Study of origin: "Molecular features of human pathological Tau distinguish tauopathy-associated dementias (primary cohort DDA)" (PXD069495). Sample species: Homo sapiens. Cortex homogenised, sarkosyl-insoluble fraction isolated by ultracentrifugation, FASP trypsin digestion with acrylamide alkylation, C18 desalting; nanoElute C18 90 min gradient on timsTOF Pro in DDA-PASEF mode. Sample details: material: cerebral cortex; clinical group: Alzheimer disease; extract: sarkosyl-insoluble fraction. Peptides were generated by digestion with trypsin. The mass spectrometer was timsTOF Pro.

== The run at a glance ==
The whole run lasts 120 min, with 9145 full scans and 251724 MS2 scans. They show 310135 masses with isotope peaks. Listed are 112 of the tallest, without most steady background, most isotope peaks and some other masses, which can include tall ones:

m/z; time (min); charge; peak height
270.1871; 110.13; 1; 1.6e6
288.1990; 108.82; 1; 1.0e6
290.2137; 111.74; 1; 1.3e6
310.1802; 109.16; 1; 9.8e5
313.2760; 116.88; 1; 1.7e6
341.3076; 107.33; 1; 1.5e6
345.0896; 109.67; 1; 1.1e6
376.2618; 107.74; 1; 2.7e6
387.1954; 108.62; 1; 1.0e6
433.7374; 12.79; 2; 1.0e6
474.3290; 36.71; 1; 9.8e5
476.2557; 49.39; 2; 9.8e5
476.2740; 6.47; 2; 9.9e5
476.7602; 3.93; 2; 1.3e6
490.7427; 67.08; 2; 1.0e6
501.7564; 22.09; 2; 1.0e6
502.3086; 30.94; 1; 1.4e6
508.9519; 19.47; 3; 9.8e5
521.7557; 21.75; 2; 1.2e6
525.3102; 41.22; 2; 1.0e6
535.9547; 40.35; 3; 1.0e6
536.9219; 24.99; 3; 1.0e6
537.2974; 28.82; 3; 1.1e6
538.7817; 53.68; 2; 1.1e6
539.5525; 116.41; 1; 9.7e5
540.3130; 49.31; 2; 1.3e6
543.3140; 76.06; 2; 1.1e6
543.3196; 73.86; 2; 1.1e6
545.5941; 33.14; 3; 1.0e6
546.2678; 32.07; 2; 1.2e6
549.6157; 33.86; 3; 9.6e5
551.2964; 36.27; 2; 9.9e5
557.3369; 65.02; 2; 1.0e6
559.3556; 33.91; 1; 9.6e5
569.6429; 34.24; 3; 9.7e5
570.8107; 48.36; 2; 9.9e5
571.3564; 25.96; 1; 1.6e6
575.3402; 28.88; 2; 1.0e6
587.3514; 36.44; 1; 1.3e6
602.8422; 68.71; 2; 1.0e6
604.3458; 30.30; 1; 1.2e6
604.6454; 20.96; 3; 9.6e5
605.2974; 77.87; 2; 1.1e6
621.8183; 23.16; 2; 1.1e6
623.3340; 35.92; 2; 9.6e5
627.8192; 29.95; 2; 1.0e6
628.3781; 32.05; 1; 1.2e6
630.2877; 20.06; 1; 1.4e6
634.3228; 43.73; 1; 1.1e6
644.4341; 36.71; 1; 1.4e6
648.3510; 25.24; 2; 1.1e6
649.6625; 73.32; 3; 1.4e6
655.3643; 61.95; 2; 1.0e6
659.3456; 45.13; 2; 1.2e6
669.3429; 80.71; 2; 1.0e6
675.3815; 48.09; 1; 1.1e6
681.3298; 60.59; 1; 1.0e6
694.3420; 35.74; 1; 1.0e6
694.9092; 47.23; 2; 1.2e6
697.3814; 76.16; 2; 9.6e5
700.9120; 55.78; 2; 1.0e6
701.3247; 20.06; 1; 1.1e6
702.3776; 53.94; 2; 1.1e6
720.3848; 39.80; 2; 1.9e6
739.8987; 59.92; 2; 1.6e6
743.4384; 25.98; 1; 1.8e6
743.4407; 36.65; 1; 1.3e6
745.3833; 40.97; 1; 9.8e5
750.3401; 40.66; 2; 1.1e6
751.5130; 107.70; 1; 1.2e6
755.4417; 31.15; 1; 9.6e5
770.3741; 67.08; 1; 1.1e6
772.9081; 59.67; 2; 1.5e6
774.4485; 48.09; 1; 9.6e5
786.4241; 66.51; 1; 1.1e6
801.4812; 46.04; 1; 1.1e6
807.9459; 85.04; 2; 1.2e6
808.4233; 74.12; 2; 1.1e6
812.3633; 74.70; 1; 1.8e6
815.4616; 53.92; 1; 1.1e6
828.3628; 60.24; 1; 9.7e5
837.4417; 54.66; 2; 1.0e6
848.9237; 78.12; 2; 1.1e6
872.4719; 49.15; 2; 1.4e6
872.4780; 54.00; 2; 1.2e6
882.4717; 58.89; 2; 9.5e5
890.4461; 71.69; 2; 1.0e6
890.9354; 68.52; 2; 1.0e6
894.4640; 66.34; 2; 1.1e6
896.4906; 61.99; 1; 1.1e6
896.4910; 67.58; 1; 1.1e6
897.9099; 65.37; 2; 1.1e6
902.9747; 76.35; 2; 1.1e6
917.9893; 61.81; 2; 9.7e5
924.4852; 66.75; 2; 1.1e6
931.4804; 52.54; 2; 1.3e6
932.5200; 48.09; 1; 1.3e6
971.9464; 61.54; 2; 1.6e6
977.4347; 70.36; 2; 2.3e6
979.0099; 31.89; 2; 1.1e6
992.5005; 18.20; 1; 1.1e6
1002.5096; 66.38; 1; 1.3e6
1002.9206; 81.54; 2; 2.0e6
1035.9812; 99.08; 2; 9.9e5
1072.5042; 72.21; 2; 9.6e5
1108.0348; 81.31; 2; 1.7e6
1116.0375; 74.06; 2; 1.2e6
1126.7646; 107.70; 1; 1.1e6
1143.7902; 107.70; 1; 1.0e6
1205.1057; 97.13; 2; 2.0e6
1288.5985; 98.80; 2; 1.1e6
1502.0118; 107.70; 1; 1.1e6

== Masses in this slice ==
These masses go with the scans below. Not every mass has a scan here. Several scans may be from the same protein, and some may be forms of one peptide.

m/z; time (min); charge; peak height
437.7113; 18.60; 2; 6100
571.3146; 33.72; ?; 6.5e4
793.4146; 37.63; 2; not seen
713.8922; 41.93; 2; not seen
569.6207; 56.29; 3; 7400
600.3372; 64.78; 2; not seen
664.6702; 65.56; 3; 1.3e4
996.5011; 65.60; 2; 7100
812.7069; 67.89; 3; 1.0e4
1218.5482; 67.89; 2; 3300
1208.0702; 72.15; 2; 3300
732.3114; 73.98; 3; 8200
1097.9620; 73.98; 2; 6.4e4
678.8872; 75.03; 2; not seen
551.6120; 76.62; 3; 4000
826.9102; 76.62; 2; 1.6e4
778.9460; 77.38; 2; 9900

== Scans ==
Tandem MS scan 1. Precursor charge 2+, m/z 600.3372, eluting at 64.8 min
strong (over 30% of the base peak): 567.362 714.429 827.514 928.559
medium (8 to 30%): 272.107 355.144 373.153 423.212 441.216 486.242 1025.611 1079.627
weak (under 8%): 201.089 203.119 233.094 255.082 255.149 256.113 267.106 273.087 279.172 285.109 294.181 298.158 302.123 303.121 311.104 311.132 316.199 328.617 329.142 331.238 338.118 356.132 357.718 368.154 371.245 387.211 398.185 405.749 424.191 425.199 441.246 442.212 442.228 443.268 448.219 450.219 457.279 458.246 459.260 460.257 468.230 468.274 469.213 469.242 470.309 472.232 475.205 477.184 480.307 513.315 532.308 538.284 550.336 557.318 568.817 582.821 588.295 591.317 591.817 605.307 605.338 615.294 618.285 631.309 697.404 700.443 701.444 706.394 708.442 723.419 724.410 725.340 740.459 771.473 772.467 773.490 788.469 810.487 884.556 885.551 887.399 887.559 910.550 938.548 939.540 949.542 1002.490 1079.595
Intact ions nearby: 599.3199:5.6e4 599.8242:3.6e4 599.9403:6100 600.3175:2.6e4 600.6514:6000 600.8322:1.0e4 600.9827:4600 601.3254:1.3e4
First choice: C(+71.04)PTIFPVVPR
How sure: high, 99%
Fragment ions: 255.149 -> y2-NH3 | 272.107 -> b2 | 355.144 -> b3-H2O | 357.718 -> y6 2+ | 371.245 -> y3 | 373.153 -> b3 | 405.749 -> y7-NH3 2+ | 443.268 -> internal FPVV | 457.279 -> internal IFPV | 458.246 -> a4 | 459.260 -> internal PTIF | 468.230 -> b4-H2O | 470.309 -> y4 | 486.242 -> b4 | 513.315 -> y9 2+ | 550.336 -> y5-NH3 | 567.362 -> y5 | 591.817 -> prec-NH3 2+ | 615.294 -> b5-H2O | 697.404 -> y6-NH3 | 714.429 -> y6 | 810.487 -> y7-NH3 | 827.514 -> y7 | 910.550 -> y8-H2O | 928.559 -> y8 | 1025.611 -> y9

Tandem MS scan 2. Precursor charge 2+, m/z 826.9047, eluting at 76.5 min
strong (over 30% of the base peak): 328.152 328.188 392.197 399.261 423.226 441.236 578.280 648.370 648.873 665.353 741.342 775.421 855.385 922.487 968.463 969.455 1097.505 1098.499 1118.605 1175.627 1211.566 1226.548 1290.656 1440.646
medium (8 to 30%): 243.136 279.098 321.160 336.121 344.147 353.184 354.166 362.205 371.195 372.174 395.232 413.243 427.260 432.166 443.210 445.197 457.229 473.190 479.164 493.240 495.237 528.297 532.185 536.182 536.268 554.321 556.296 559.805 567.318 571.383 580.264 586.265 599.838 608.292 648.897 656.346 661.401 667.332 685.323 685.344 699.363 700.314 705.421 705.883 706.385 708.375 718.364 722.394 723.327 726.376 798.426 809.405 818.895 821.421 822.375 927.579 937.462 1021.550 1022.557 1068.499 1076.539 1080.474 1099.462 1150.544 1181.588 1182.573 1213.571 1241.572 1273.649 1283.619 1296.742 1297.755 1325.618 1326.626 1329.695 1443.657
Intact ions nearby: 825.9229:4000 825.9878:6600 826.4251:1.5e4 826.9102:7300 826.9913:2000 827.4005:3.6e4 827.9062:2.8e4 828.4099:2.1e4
First choice: LVDVEELNYWAC(+71.04)K
How sure: high, 99%
Fragment ions: 321.160 -> y2 | 328.188 -> b3 | 344.147 -> internal DVE | 354.166 -> internal EEL-H2O | 372.174 -> internal EEL | 392.197 -> y3 | 399.261 -> a4 | 427.260 -> b4 | 473.190 -> internal DVEE | 556.296 -> b5 | 578.280 -> y4 | 667.332 -> b6-H2O | 685.344 -> b6 | 741.342 -> y5 | 798.426 -> b7 | 855.385 -> y6 | 968.463 -> y7 | 1080.474 -> y8-NH3 | 1097.505 -> y8 | 1226.548 -> y9 | 1325.618 -> y10 | 1326.626 -> y10 isotope | 1440.646 -> y11
Probable second peptide in the scan: EIQTLMQFGDTEIK (2+, m/z 826.92): 243.136 -> b2 | 371.195 -> b3 | 809.405 -> y7 | 937.462 -> y8 | 1068.499 -> y9 | 1181.588 -> y10

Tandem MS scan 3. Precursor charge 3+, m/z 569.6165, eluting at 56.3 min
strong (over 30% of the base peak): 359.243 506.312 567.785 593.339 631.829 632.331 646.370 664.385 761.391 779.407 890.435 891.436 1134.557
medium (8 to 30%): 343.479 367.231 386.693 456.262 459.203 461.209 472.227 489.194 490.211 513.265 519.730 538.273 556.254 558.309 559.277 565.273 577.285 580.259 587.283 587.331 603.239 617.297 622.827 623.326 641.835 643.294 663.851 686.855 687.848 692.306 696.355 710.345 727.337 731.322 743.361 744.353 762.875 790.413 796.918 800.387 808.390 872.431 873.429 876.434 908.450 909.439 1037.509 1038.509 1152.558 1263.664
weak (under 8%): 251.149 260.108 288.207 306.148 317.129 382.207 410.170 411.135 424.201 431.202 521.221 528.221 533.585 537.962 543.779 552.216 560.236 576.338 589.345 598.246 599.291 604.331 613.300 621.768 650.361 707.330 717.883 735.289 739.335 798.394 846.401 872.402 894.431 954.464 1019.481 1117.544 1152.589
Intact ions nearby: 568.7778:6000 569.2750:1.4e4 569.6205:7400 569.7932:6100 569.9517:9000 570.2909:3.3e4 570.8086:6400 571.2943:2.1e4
First choice: none found

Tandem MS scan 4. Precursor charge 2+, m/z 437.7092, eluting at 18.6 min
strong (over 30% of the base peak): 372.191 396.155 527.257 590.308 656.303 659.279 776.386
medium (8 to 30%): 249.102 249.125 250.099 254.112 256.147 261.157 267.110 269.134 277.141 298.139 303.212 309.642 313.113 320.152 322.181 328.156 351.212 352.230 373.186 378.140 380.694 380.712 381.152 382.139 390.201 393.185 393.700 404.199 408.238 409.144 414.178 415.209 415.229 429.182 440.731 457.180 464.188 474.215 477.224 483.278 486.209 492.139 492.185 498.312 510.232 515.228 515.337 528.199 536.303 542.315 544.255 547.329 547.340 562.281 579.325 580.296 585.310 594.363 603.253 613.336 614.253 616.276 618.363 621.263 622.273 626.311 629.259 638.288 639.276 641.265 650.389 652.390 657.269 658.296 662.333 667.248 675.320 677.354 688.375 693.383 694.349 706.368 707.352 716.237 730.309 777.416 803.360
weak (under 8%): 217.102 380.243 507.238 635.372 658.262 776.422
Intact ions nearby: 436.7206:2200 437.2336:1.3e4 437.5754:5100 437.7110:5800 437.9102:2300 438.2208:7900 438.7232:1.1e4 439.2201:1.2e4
First choice: AFEHENK
How sure: high, 98%
Fragment ions: 261.157 -> y2 | 372.191 -> y3-H2O | 378.140 -> internal EHE-H2O | 381.152 -> internal HEN | 390.201 -> y3 | 393.185 -> y6-H2O 2+ | 396.155 -> internal EHE | 414.178 -> internal FEH | 510.232 -> y4-NH3 | 527.257 -> y4 | 614.253 -> b5 | 638.288 -> y5-H2O | 639.276 -> y5-NH3 | 656.303 -> y5 | 803.360 -> y6

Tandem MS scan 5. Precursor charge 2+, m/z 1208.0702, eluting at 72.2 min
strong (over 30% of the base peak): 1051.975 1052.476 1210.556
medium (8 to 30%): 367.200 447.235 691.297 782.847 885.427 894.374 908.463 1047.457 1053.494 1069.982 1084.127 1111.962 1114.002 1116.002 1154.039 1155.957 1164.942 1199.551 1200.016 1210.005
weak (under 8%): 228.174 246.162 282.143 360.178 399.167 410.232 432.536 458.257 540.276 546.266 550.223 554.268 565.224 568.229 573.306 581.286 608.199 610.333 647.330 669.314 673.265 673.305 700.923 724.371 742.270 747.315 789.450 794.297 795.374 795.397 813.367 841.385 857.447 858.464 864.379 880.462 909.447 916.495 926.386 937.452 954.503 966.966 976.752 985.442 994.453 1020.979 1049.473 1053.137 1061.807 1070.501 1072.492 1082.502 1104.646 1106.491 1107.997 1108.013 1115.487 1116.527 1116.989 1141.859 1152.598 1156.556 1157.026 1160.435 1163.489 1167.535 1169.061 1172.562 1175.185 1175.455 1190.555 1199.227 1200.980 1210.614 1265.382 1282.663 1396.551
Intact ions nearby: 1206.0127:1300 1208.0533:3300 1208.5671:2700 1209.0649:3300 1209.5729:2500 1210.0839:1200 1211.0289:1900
First choice: ALQPPC(+71.04)NLLMQSEEVEDSGGAR
How sure: fairly high, 90%
Fragment ions: 410.232 -> b4 | 447.235 -> y5 | 691.297 -> y7 | 795.374 -> b7 | 880.462 -> a8 | 908.463 -> b8 | 994.453 -> y18-H2O 2+ | 1051.975 -> y19 2+ | 1052.476 -> y19 2+ isotope | 1116.002 -> y20 2+ | 1152.598 -> b10 | 1172.562 -> y21 2+ | 1199.551 -> prec-NH3 2+

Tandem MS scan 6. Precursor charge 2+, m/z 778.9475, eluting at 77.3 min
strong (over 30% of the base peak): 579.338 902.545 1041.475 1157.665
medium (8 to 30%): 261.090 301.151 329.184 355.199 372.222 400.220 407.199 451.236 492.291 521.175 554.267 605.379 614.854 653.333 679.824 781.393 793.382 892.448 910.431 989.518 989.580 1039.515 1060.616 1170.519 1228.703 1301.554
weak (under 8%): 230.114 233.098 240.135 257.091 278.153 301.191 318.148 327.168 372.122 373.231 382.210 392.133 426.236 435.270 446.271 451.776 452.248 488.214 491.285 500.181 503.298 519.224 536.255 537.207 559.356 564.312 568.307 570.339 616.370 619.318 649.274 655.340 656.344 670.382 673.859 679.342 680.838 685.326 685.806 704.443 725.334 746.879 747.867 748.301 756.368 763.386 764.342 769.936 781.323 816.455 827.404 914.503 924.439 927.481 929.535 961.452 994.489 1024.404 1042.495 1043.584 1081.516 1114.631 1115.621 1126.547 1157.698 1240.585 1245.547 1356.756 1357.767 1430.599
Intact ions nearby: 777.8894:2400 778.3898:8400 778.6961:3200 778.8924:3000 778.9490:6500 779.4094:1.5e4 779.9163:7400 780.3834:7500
First choice: VTGAAPASPTVLGFLR
How sure: high, 99%
Fragment ions: 230.114 -> internal TGA | 240.135 -> b3-H2O | 301.151 -> internal TGAA | 327.168 -> internal APAS | 329.184 -> b4 | 372.222 -> a5 | 382.210 -> b5-H2O | 400.220 -> b5 | 435.270 -> y3 | 451.776 -> y8 2+ | 492.291 -> y4 | 568.307 -> b7 | 579.338 -> y11 2+ | 605.379 -> y5 | 614.854 -> y12 2+ | 655.340 -> b8 | 704.443 -> y6 | 769.936 -> prec-H2O 2+ | 902.545 -> y8 | 989.580 -> y9 | 1043.584 -> y10-NH3 | 1060.616 -> y10 | 1157.665 -> y11 | 1228.703 -> y12 | 1356.756 -> y14 | 1357.767 -> y14 isotope

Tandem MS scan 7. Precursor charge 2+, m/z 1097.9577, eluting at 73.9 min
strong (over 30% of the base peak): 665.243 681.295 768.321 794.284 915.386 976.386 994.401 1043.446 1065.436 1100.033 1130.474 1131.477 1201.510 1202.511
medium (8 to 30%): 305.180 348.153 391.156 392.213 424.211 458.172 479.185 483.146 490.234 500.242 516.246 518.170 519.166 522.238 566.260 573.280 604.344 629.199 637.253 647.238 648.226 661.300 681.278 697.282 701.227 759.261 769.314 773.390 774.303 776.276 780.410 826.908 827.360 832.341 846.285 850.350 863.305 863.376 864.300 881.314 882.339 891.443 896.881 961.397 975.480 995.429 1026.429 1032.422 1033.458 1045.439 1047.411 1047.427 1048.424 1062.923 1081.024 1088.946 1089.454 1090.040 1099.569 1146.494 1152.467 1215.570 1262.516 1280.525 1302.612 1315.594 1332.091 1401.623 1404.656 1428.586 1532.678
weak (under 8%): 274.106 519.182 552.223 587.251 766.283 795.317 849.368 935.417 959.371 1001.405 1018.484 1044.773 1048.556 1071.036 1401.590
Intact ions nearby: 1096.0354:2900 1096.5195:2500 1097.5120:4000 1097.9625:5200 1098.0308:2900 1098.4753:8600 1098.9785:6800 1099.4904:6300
First choice: SGEEDFESLASQFSDC(+71.04)SSAK
How sure: high, 99%
Fragment ions: 274.106 -> b3 | 305.180 -> y3 | 392.213 -> y4 | 518.170 -> b5 | 566.260 -> y5 | 647.238 -> b6-H2O | 665.243 -> b6 | 681.295 -> y6 | 766.283 -> a7 | 768.321 -> y7 | 776.276 -> b7-H2O | 794.284 -> b7 | 863.305 -> b8-H2O | 881.314 -> b8 | 896.881 -> y16 2+ | 915.386 -> y8 | 961.397 -> y17 2+ | 976.386 -> b9-H2O | 994.401 -> b9 | 1026.429 -> y9-NH3 | 1043.446 -> y9 | 1045.439 -> y19-H2O 2+ | 1047.427 -> b10-H2O | 1048.424 -> b10-H2O isotope | 1065.436 -> b10 | 1088.946 -> prec-H2O 2+ | 1089.454 -> prec-NH3 2+ | 1130.474 -> y10 | 1131.477 -> y10 isotope | 1152.467 -> b11 | 1201.510 -> y11 | 1202.511 -> y11 isotope | 1262.516 -> b12-H2O | 1280.525 -> b12 | 1401.623 -> y13

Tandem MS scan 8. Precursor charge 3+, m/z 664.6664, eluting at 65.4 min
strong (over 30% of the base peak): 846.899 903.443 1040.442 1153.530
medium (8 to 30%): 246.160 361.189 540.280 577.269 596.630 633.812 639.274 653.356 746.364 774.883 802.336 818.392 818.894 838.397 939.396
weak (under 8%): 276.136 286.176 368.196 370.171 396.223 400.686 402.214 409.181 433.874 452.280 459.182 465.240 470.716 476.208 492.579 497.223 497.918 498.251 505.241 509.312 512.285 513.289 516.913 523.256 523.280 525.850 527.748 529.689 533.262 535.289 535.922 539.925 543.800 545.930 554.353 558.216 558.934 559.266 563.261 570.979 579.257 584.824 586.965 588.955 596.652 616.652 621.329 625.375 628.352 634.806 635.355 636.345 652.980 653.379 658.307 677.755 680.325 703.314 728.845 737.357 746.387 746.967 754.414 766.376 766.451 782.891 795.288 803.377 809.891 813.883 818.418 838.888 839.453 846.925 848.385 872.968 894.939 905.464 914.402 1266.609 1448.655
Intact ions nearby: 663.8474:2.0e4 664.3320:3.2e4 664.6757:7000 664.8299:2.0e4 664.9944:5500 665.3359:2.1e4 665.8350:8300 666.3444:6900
First choice: SVIGSGPQLLTHYYDDAR
How sure: high, 99%
Fragment ions: 246.160 -> y2 | 361.189 -> y3 | 370.171 -> internal SGPQ | 396.223 -> internal GPQL | 459.182 -> y4-NH3 | 476.208 -> y4 | 577.269 -> y9 2+ | 633.812 -> y10 2+ | 639.274 -> y5 | 737.357 -> y12-H2O 2+ | 746.364 -> y12 2+ | 774.883 -> y13 2+ | 802.336 -> y6 | 818.392 -> y14 2+ | 818.894 -> y14 2+ isotope | 838.397 -> y15-NH3 2+ | 839.453 -> b9 | 846.899 -> y15 2+ | 894.939 -> y16-NH3 2+ | 903.443 -> y16 2+ | 939.396 -> y7 | 1040.442 -> y8 | 1153.530 -> y9 | 1266.609 -> y10

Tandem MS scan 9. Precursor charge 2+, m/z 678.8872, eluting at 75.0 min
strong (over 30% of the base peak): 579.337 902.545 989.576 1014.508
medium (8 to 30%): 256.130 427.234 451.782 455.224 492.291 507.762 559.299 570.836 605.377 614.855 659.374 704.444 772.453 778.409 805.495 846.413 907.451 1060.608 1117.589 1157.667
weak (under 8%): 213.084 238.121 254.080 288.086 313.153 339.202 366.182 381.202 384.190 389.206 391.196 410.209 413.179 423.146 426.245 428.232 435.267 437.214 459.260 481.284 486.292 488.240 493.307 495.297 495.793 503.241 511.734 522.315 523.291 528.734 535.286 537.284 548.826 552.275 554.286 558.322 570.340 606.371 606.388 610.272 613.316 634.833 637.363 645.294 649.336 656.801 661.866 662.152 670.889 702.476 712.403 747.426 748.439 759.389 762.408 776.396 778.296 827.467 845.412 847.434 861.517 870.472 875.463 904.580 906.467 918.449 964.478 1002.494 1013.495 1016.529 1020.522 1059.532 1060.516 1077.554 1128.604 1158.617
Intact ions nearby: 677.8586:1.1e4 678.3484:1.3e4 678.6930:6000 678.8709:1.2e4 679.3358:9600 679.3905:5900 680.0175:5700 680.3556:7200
Against scan 6, this peptide measures about 200.12 Da lighter. Shared peaks include scan 6's y6, y8, y8 2+, y9, y10, y11, y11 2+ and y12 2+. Moved by the same mass: scan 6's b8 to 455.224 (b6 here).
First choice: GAAPASPTVLGFLR
How sure: high, 99%
Fragment ions: 256.130 -> internal PAS | 435.267 -> y3 | 437.214 -> b6-H2O | 451.782 -> y8 2+ | 455.224 -> b6 | 486.292 -> y9-H2O 2+ | 492.291 -> y4 | 495.297 -> y9 2+ | 552.275 -> b7 | 579.337 -> y11 2+ | 605.377 -> y5 | 614.855 -> y12 2+ | 704.444 -> y6 | 805.495 -> y7 | 902.545 -> y8 | 989.576 -> y9 | 1060.608 -> y10 | 1157.667 -> y11

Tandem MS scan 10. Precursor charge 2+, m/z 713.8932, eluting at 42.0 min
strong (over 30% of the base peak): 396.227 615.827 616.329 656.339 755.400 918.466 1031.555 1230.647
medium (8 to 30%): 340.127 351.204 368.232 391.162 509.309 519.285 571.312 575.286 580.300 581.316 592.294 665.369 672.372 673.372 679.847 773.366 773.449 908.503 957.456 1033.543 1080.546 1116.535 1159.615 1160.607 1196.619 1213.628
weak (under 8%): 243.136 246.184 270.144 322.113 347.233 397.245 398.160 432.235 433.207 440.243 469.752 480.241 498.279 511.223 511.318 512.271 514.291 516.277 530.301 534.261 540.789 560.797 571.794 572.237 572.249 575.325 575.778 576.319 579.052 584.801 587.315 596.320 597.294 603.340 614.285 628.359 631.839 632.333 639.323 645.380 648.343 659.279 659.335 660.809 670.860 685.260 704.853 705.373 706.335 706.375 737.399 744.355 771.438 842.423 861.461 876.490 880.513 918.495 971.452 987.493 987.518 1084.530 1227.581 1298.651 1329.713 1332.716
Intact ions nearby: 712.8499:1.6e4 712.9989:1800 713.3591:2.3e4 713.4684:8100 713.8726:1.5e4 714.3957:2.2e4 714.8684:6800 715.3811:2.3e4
First choice: PVAQIYVHGDSLK
How sure: high, 99%
Fragment ions: 347.233 -> y3 | 368.232 -> a4 | 396.227 -> b4 | 509.309 -> b5 | 516.277 -> y9 2+ | 519.285 -> y5 | 571.312 -> y10-H2O 2+ | 571.794 -> y10-NH3 2+ | 575.286 -> b11-H2O 2+ | 575.778 -> b11-NH3 2+ | 580.300 -> y10 2+ | 615.827 -> y11 2+ | 616.329 -> y11 2+ isotope | 631.839 -> b12-H2O 2+ | 632.333 -> b12-NH3 2+ | 656.339 -> y6 | 665.369 -> y12 2+ | 672.372 -> b6 | 705.373 -> prec-NH3 2+ | 737.399 -> y7-H2O | 755.400 -> y7 | 771.438 -> b7 | 908.503 -> b8 | 918.466 -> y8 | 1031.555 -> y9 | 1080.546 -> b10 | 1159.615 -> y10 | 1213.628 -> y11-NH3 | 1230.647 -> y11 | 1329.713 -> y12

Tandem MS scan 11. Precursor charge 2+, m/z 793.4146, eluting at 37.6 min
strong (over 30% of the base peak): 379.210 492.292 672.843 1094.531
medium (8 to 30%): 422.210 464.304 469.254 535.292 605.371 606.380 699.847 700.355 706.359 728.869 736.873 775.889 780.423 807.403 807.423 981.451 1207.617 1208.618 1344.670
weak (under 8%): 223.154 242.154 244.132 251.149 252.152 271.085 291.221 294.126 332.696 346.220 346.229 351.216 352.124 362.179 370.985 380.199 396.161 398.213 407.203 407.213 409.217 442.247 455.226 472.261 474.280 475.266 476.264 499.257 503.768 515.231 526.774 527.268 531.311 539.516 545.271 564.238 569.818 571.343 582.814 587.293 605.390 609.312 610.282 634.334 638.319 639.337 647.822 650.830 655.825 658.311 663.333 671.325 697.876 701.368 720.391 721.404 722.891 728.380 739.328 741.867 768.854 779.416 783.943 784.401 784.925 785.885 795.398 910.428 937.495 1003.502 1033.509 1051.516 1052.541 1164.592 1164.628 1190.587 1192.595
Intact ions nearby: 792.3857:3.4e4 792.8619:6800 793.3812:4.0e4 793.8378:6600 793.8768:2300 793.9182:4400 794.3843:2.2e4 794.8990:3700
First choice: IQHILC(+71.04)TGNLC(+71.04)TK
How sure: high, 99%
Fragment ions: 223.154 -> internal HI-CO | 242.154 -> b2 | 251.149 -> internal HI | 351.216 -> a3 | 362.179 -> b3-NH3 | 379.210 -> b3 | 422.210 -> y3 | 469.254 -> b8 2+ | 474.280 -> b4-H2O | 475.266 -> b4-NH3 | 492.292 -> b4 | 535.292 -> y4 | 582.814 -> b10 2+ | 605.371 -> b5 | 672.843 -> y11 2+ | 706.359 -> y6 | 736.873 -> y12 2+ | 779.416 -> b6 | 784.401 -> prec-H2O 2+ | 807.403 -> y7 | 937.495 -> b8 | 981.451 -> y8 | 1033.509 -> b9-H2O | 1051.516 -> b9 | 1094.531 -> y9 | 1164.628 -> b10 | 1190.587 -> y10-NH3 | 1207.617 -> y10 | 1208.618 -> y10 isotope | 1344.670 -> y11

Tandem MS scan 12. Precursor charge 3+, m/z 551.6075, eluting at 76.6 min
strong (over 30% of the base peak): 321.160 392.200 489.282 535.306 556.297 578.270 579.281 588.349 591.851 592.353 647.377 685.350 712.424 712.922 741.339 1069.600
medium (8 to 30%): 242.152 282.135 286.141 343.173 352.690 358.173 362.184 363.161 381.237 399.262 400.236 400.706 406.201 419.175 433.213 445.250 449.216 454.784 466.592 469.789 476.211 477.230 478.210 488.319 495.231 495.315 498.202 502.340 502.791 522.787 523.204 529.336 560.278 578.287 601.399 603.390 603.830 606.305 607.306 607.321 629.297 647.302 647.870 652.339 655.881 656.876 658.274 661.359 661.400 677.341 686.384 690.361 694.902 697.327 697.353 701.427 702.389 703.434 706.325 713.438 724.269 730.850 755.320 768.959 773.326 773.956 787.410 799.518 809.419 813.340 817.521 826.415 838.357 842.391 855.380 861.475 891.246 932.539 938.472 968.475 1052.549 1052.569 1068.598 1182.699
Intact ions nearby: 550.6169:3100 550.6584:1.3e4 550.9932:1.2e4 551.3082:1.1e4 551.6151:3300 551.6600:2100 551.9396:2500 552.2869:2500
Same neutral mass as scan 2, at another charge and at about the same time. Recurring here: that scan's b5, b6, y2, y3, y4, y5, y6 and y7.
First choice: LVDVEELNYWAC(+71.04)K
How sure: high, 99%
Fragment ions: 321.160 -> y2 | 392.200 -> y3 | 556.297 -> b5 | 578.270 -> y4 | 685.350 -> b6 | 741.339 -> y5 | 838.357 -> y6-NH3 | 855.380 -> y6 | 968.475 -> y7

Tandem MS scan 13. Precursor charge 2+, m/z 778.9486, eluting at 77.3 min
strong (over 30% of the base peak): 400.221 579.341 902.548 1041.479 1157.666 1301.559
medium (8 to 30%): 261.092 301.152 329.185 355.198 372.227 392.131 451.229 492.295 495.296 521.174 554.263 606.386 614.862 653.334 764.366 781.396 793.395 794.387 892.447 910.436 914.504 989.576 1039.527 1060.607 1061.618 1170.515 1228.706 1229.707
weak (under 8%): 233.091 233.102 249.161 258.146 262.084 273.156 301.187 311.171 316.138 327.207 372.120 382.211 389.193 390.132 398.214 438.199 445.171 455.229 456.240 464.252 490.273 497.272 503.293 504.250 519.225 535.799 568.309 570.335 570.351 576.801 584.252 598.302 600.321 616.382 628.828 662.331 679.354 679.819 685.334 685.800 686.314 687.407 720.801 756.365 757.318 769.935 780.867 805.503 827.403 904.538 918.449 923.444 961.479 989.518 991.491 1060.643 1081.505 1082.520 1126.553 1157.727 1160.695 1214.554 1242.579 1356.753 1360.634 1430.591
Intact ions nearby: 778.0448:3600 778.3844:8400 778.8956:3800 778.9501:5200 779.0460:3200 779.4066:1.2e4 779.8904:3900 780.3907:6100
The same precursor as scan 6 and at about the same time. The peaks in common include that scan's y8, y9, y10, y11, y11 2+, y12, y12 2+ and y14.
First choice: VTGAAPASPTVLGFLR
How sure: high, 99%
Fragment ions: 258.146 -> b3 | 301.152 -> internal TGAA | 301.187 -> a4 | 311.171 -> b4-H2O | 329.185 -> b4 | 372.227 -> a5 | 382.211 -> b5-H2O | 400.221 -> b5 | 492.295 -> y4 | 495.296 -> y9 2+ | 497.272 -> b6 | 568.309 -> b7 | 570.335 -> y11-H2O 2+ | 579.341 -> y11 2+ | 614.862 -> y12 2+ | 687.407 -> y6-NH3 | 769.935 -> prec-H2O 2+ | 805.503 -> y7 | 902.548 -> y8 | 989.576 -> y9 | 1060.607 -> y10 | 1061.618 -> y10 isotope | 1157.666 -> y11 | 1228.706 -> y12 | 1229.707 -> y12 isotope | 1356.753 -> y14

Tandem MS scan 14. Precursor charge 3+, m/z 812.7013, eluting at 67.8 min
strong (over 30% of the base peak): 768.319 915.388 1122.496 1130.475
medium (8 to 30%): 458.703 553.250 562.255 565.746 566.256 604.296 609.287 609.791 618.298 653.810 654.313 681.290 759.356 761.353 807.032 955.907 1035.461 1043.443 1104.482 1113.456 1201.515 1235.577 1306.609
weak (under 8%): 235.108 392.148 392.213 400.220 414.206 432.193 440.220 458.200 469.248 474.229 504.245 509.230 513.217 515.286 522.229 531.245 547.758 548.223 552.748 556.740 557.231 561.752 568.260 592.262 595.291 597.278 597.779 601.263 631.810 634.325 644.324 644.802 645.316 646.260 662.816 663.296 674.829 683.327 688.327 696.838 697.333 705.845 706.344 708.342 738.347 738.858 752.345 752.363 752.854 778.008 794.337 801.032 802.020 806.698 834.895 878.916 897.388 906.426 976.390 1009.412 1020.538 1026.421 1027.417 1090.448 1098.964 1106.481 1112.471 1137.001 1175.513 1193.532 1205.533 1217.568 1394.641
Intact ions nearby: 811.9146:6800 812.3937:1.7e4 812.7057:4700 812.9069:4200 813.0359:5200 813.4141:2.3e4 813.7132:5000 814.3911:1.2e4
Relative to scan 7, the neutral mass is about 241.18 Da heavier. Recurring here: that scan's y4, y5, y6, y7, y8, y9, y10 and y11. Shifted by that mass: that scan's b3 to 515.286 (b5 here), b5 to 759.356 (b7 here), b6 to 906.426 (b8 here), b7 to 1035.461 (b9 here), b8 to 1122.496 (b10 here).
First choice: IKSGEEDFESLASQFSDC(+71.04)SSAK
How sure: high, 99%
Fragment ions: 235.108 -> internal FS | 392.148 -> internal EDF | 392.213 -> y4 | 400.220 -> internal LASQ | 458.200 -> y8 2+ | 509.230 -> b9-H2O 2+ | 513.217 -> y9-H2O 2+ | 515.286 -> b5 | 522.229 -> y9 2+ | 552.748 -> b10-H2O 2+ | 556.740 -> y10-H2O 2+ | 557.231 -> y10-NH3 2+ | 561.752 -> b10 2+ | 565.746 -> y10 2+ | 566.256 -> y5 | 592.262 -> y11-H2O 2+ | 601.263 -> y11 2+ | 609.287 -> b11-H2O 2+ | 609.791 -> b11-NH3 2+ | 618.298 -> b11 2+ | 644.324 -> b6 | 644.802 -> b12-H2O 2+ | 653.810 -> b12 2+ | 654.313 -> b12 2+ isotope | 681.290 -> y6 | 688.327 -> b13-H2O 2+ | 697.333 -> b13 2+ | 752.345 -> b14-H2O 2+ | 752.854 -> b14-NH3 2+ | 759.356 -> b7 | 761.353 -> b14 2+ | 768.319 -> y7 | 806.698 -> prec-H2O 3+ | 807.032 -> prec-NH3 3+ | 834.895 -> b15 2+ | 897.388 -> y8-H2O | 906.426 -> b8 | 915.388 -> y8 | 1026.421 -> y9-NH3 | 1035.461 -> b9 | 1043.443 -> y9 | 1104.482 -> b10-H2O | 1112.471 -> y10-H2O | 1113.456 -> y10-NH3 | 1122.496 -> b10 | 1130.475 -> y10 | 1137.001 -> b21-NH3 2+ | 1201.515 -> y11 | 1217.568 -> b11-H2O | 1235.577 -> b11 | 1306.609 -> b12

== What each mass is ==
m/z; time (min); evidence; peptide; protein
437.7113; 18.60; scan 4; AFEHENK; VPS29
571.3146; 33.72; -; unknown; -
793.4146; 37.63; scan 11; IQHILC(+71.04)TGNLC(+71.04)TK; VPS29
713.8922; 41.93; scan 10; PVAQIYVHGDSLK; ACSL6
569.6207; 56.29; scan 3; unknown; -
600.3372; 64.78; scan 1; C(+71.04)PTIFPVVPR; ACSL6
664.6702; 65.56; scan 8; SVIGSGPQLLTHYYDDAR; ACSL6
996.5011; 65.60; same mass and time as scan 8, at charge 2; SVIGSGPQLLTHYYDDAR; ACSL6
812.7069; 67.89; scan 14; IKSGEEDFESLASQFSDC(+71.04)SSAK; PIN1
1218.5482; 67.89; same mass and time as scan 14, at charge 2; IKSGEEDFESLASQFSDC(+71.04)SSAK; PIN1
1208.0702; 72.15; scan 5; ALQPPC(+71.04)NLLMQSEEVEDSGGAR; ACSL6
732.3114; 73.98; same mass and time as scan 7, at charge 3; SGEEDFESLASQFSDC(+71.04)SSAK; PIN1
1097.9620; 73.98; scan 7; SGEEDFESLASQFSDC(+71.04)SSAK; PIN1
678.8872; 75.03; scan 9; GAAPASPTVLGFLR; ACSL6
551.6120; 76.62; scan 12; LVDVEELNYWAC(+71.04)K; ACSL6
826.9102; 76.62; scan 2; LVDVEELNYWAC(+71.04)K; ACSL6
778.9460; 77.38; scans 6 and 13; VTGAAPASPTVLGFLR; ACSL6

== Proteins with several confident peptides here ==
- Scans 1, 2, 5, 6, 8, 9, 10, 12 and 13: 7 peptides of Long-chain-fatty-acid--CoA ligase 6 (ACSL6, Q9UKU0). These scans cover residues 50-71, 73-90, 359-368, 432-447, 491-503 and 582-594 of its 697 residues.
- Scans 4 and 11: 2 peptides of Vacuolar protein sorting-associated protein 29 (VPS29, Q9UBQ0). These scans cover residues 31-43 and 121-127 of its 182 residues.
- Scans 7 and 14: 2 peptides of Peptidyl-prolyl cis-trans isomerase NIMA-interacting 1 (PIN1, Q13526). These scans cover residues 96-117 of its 163 residues.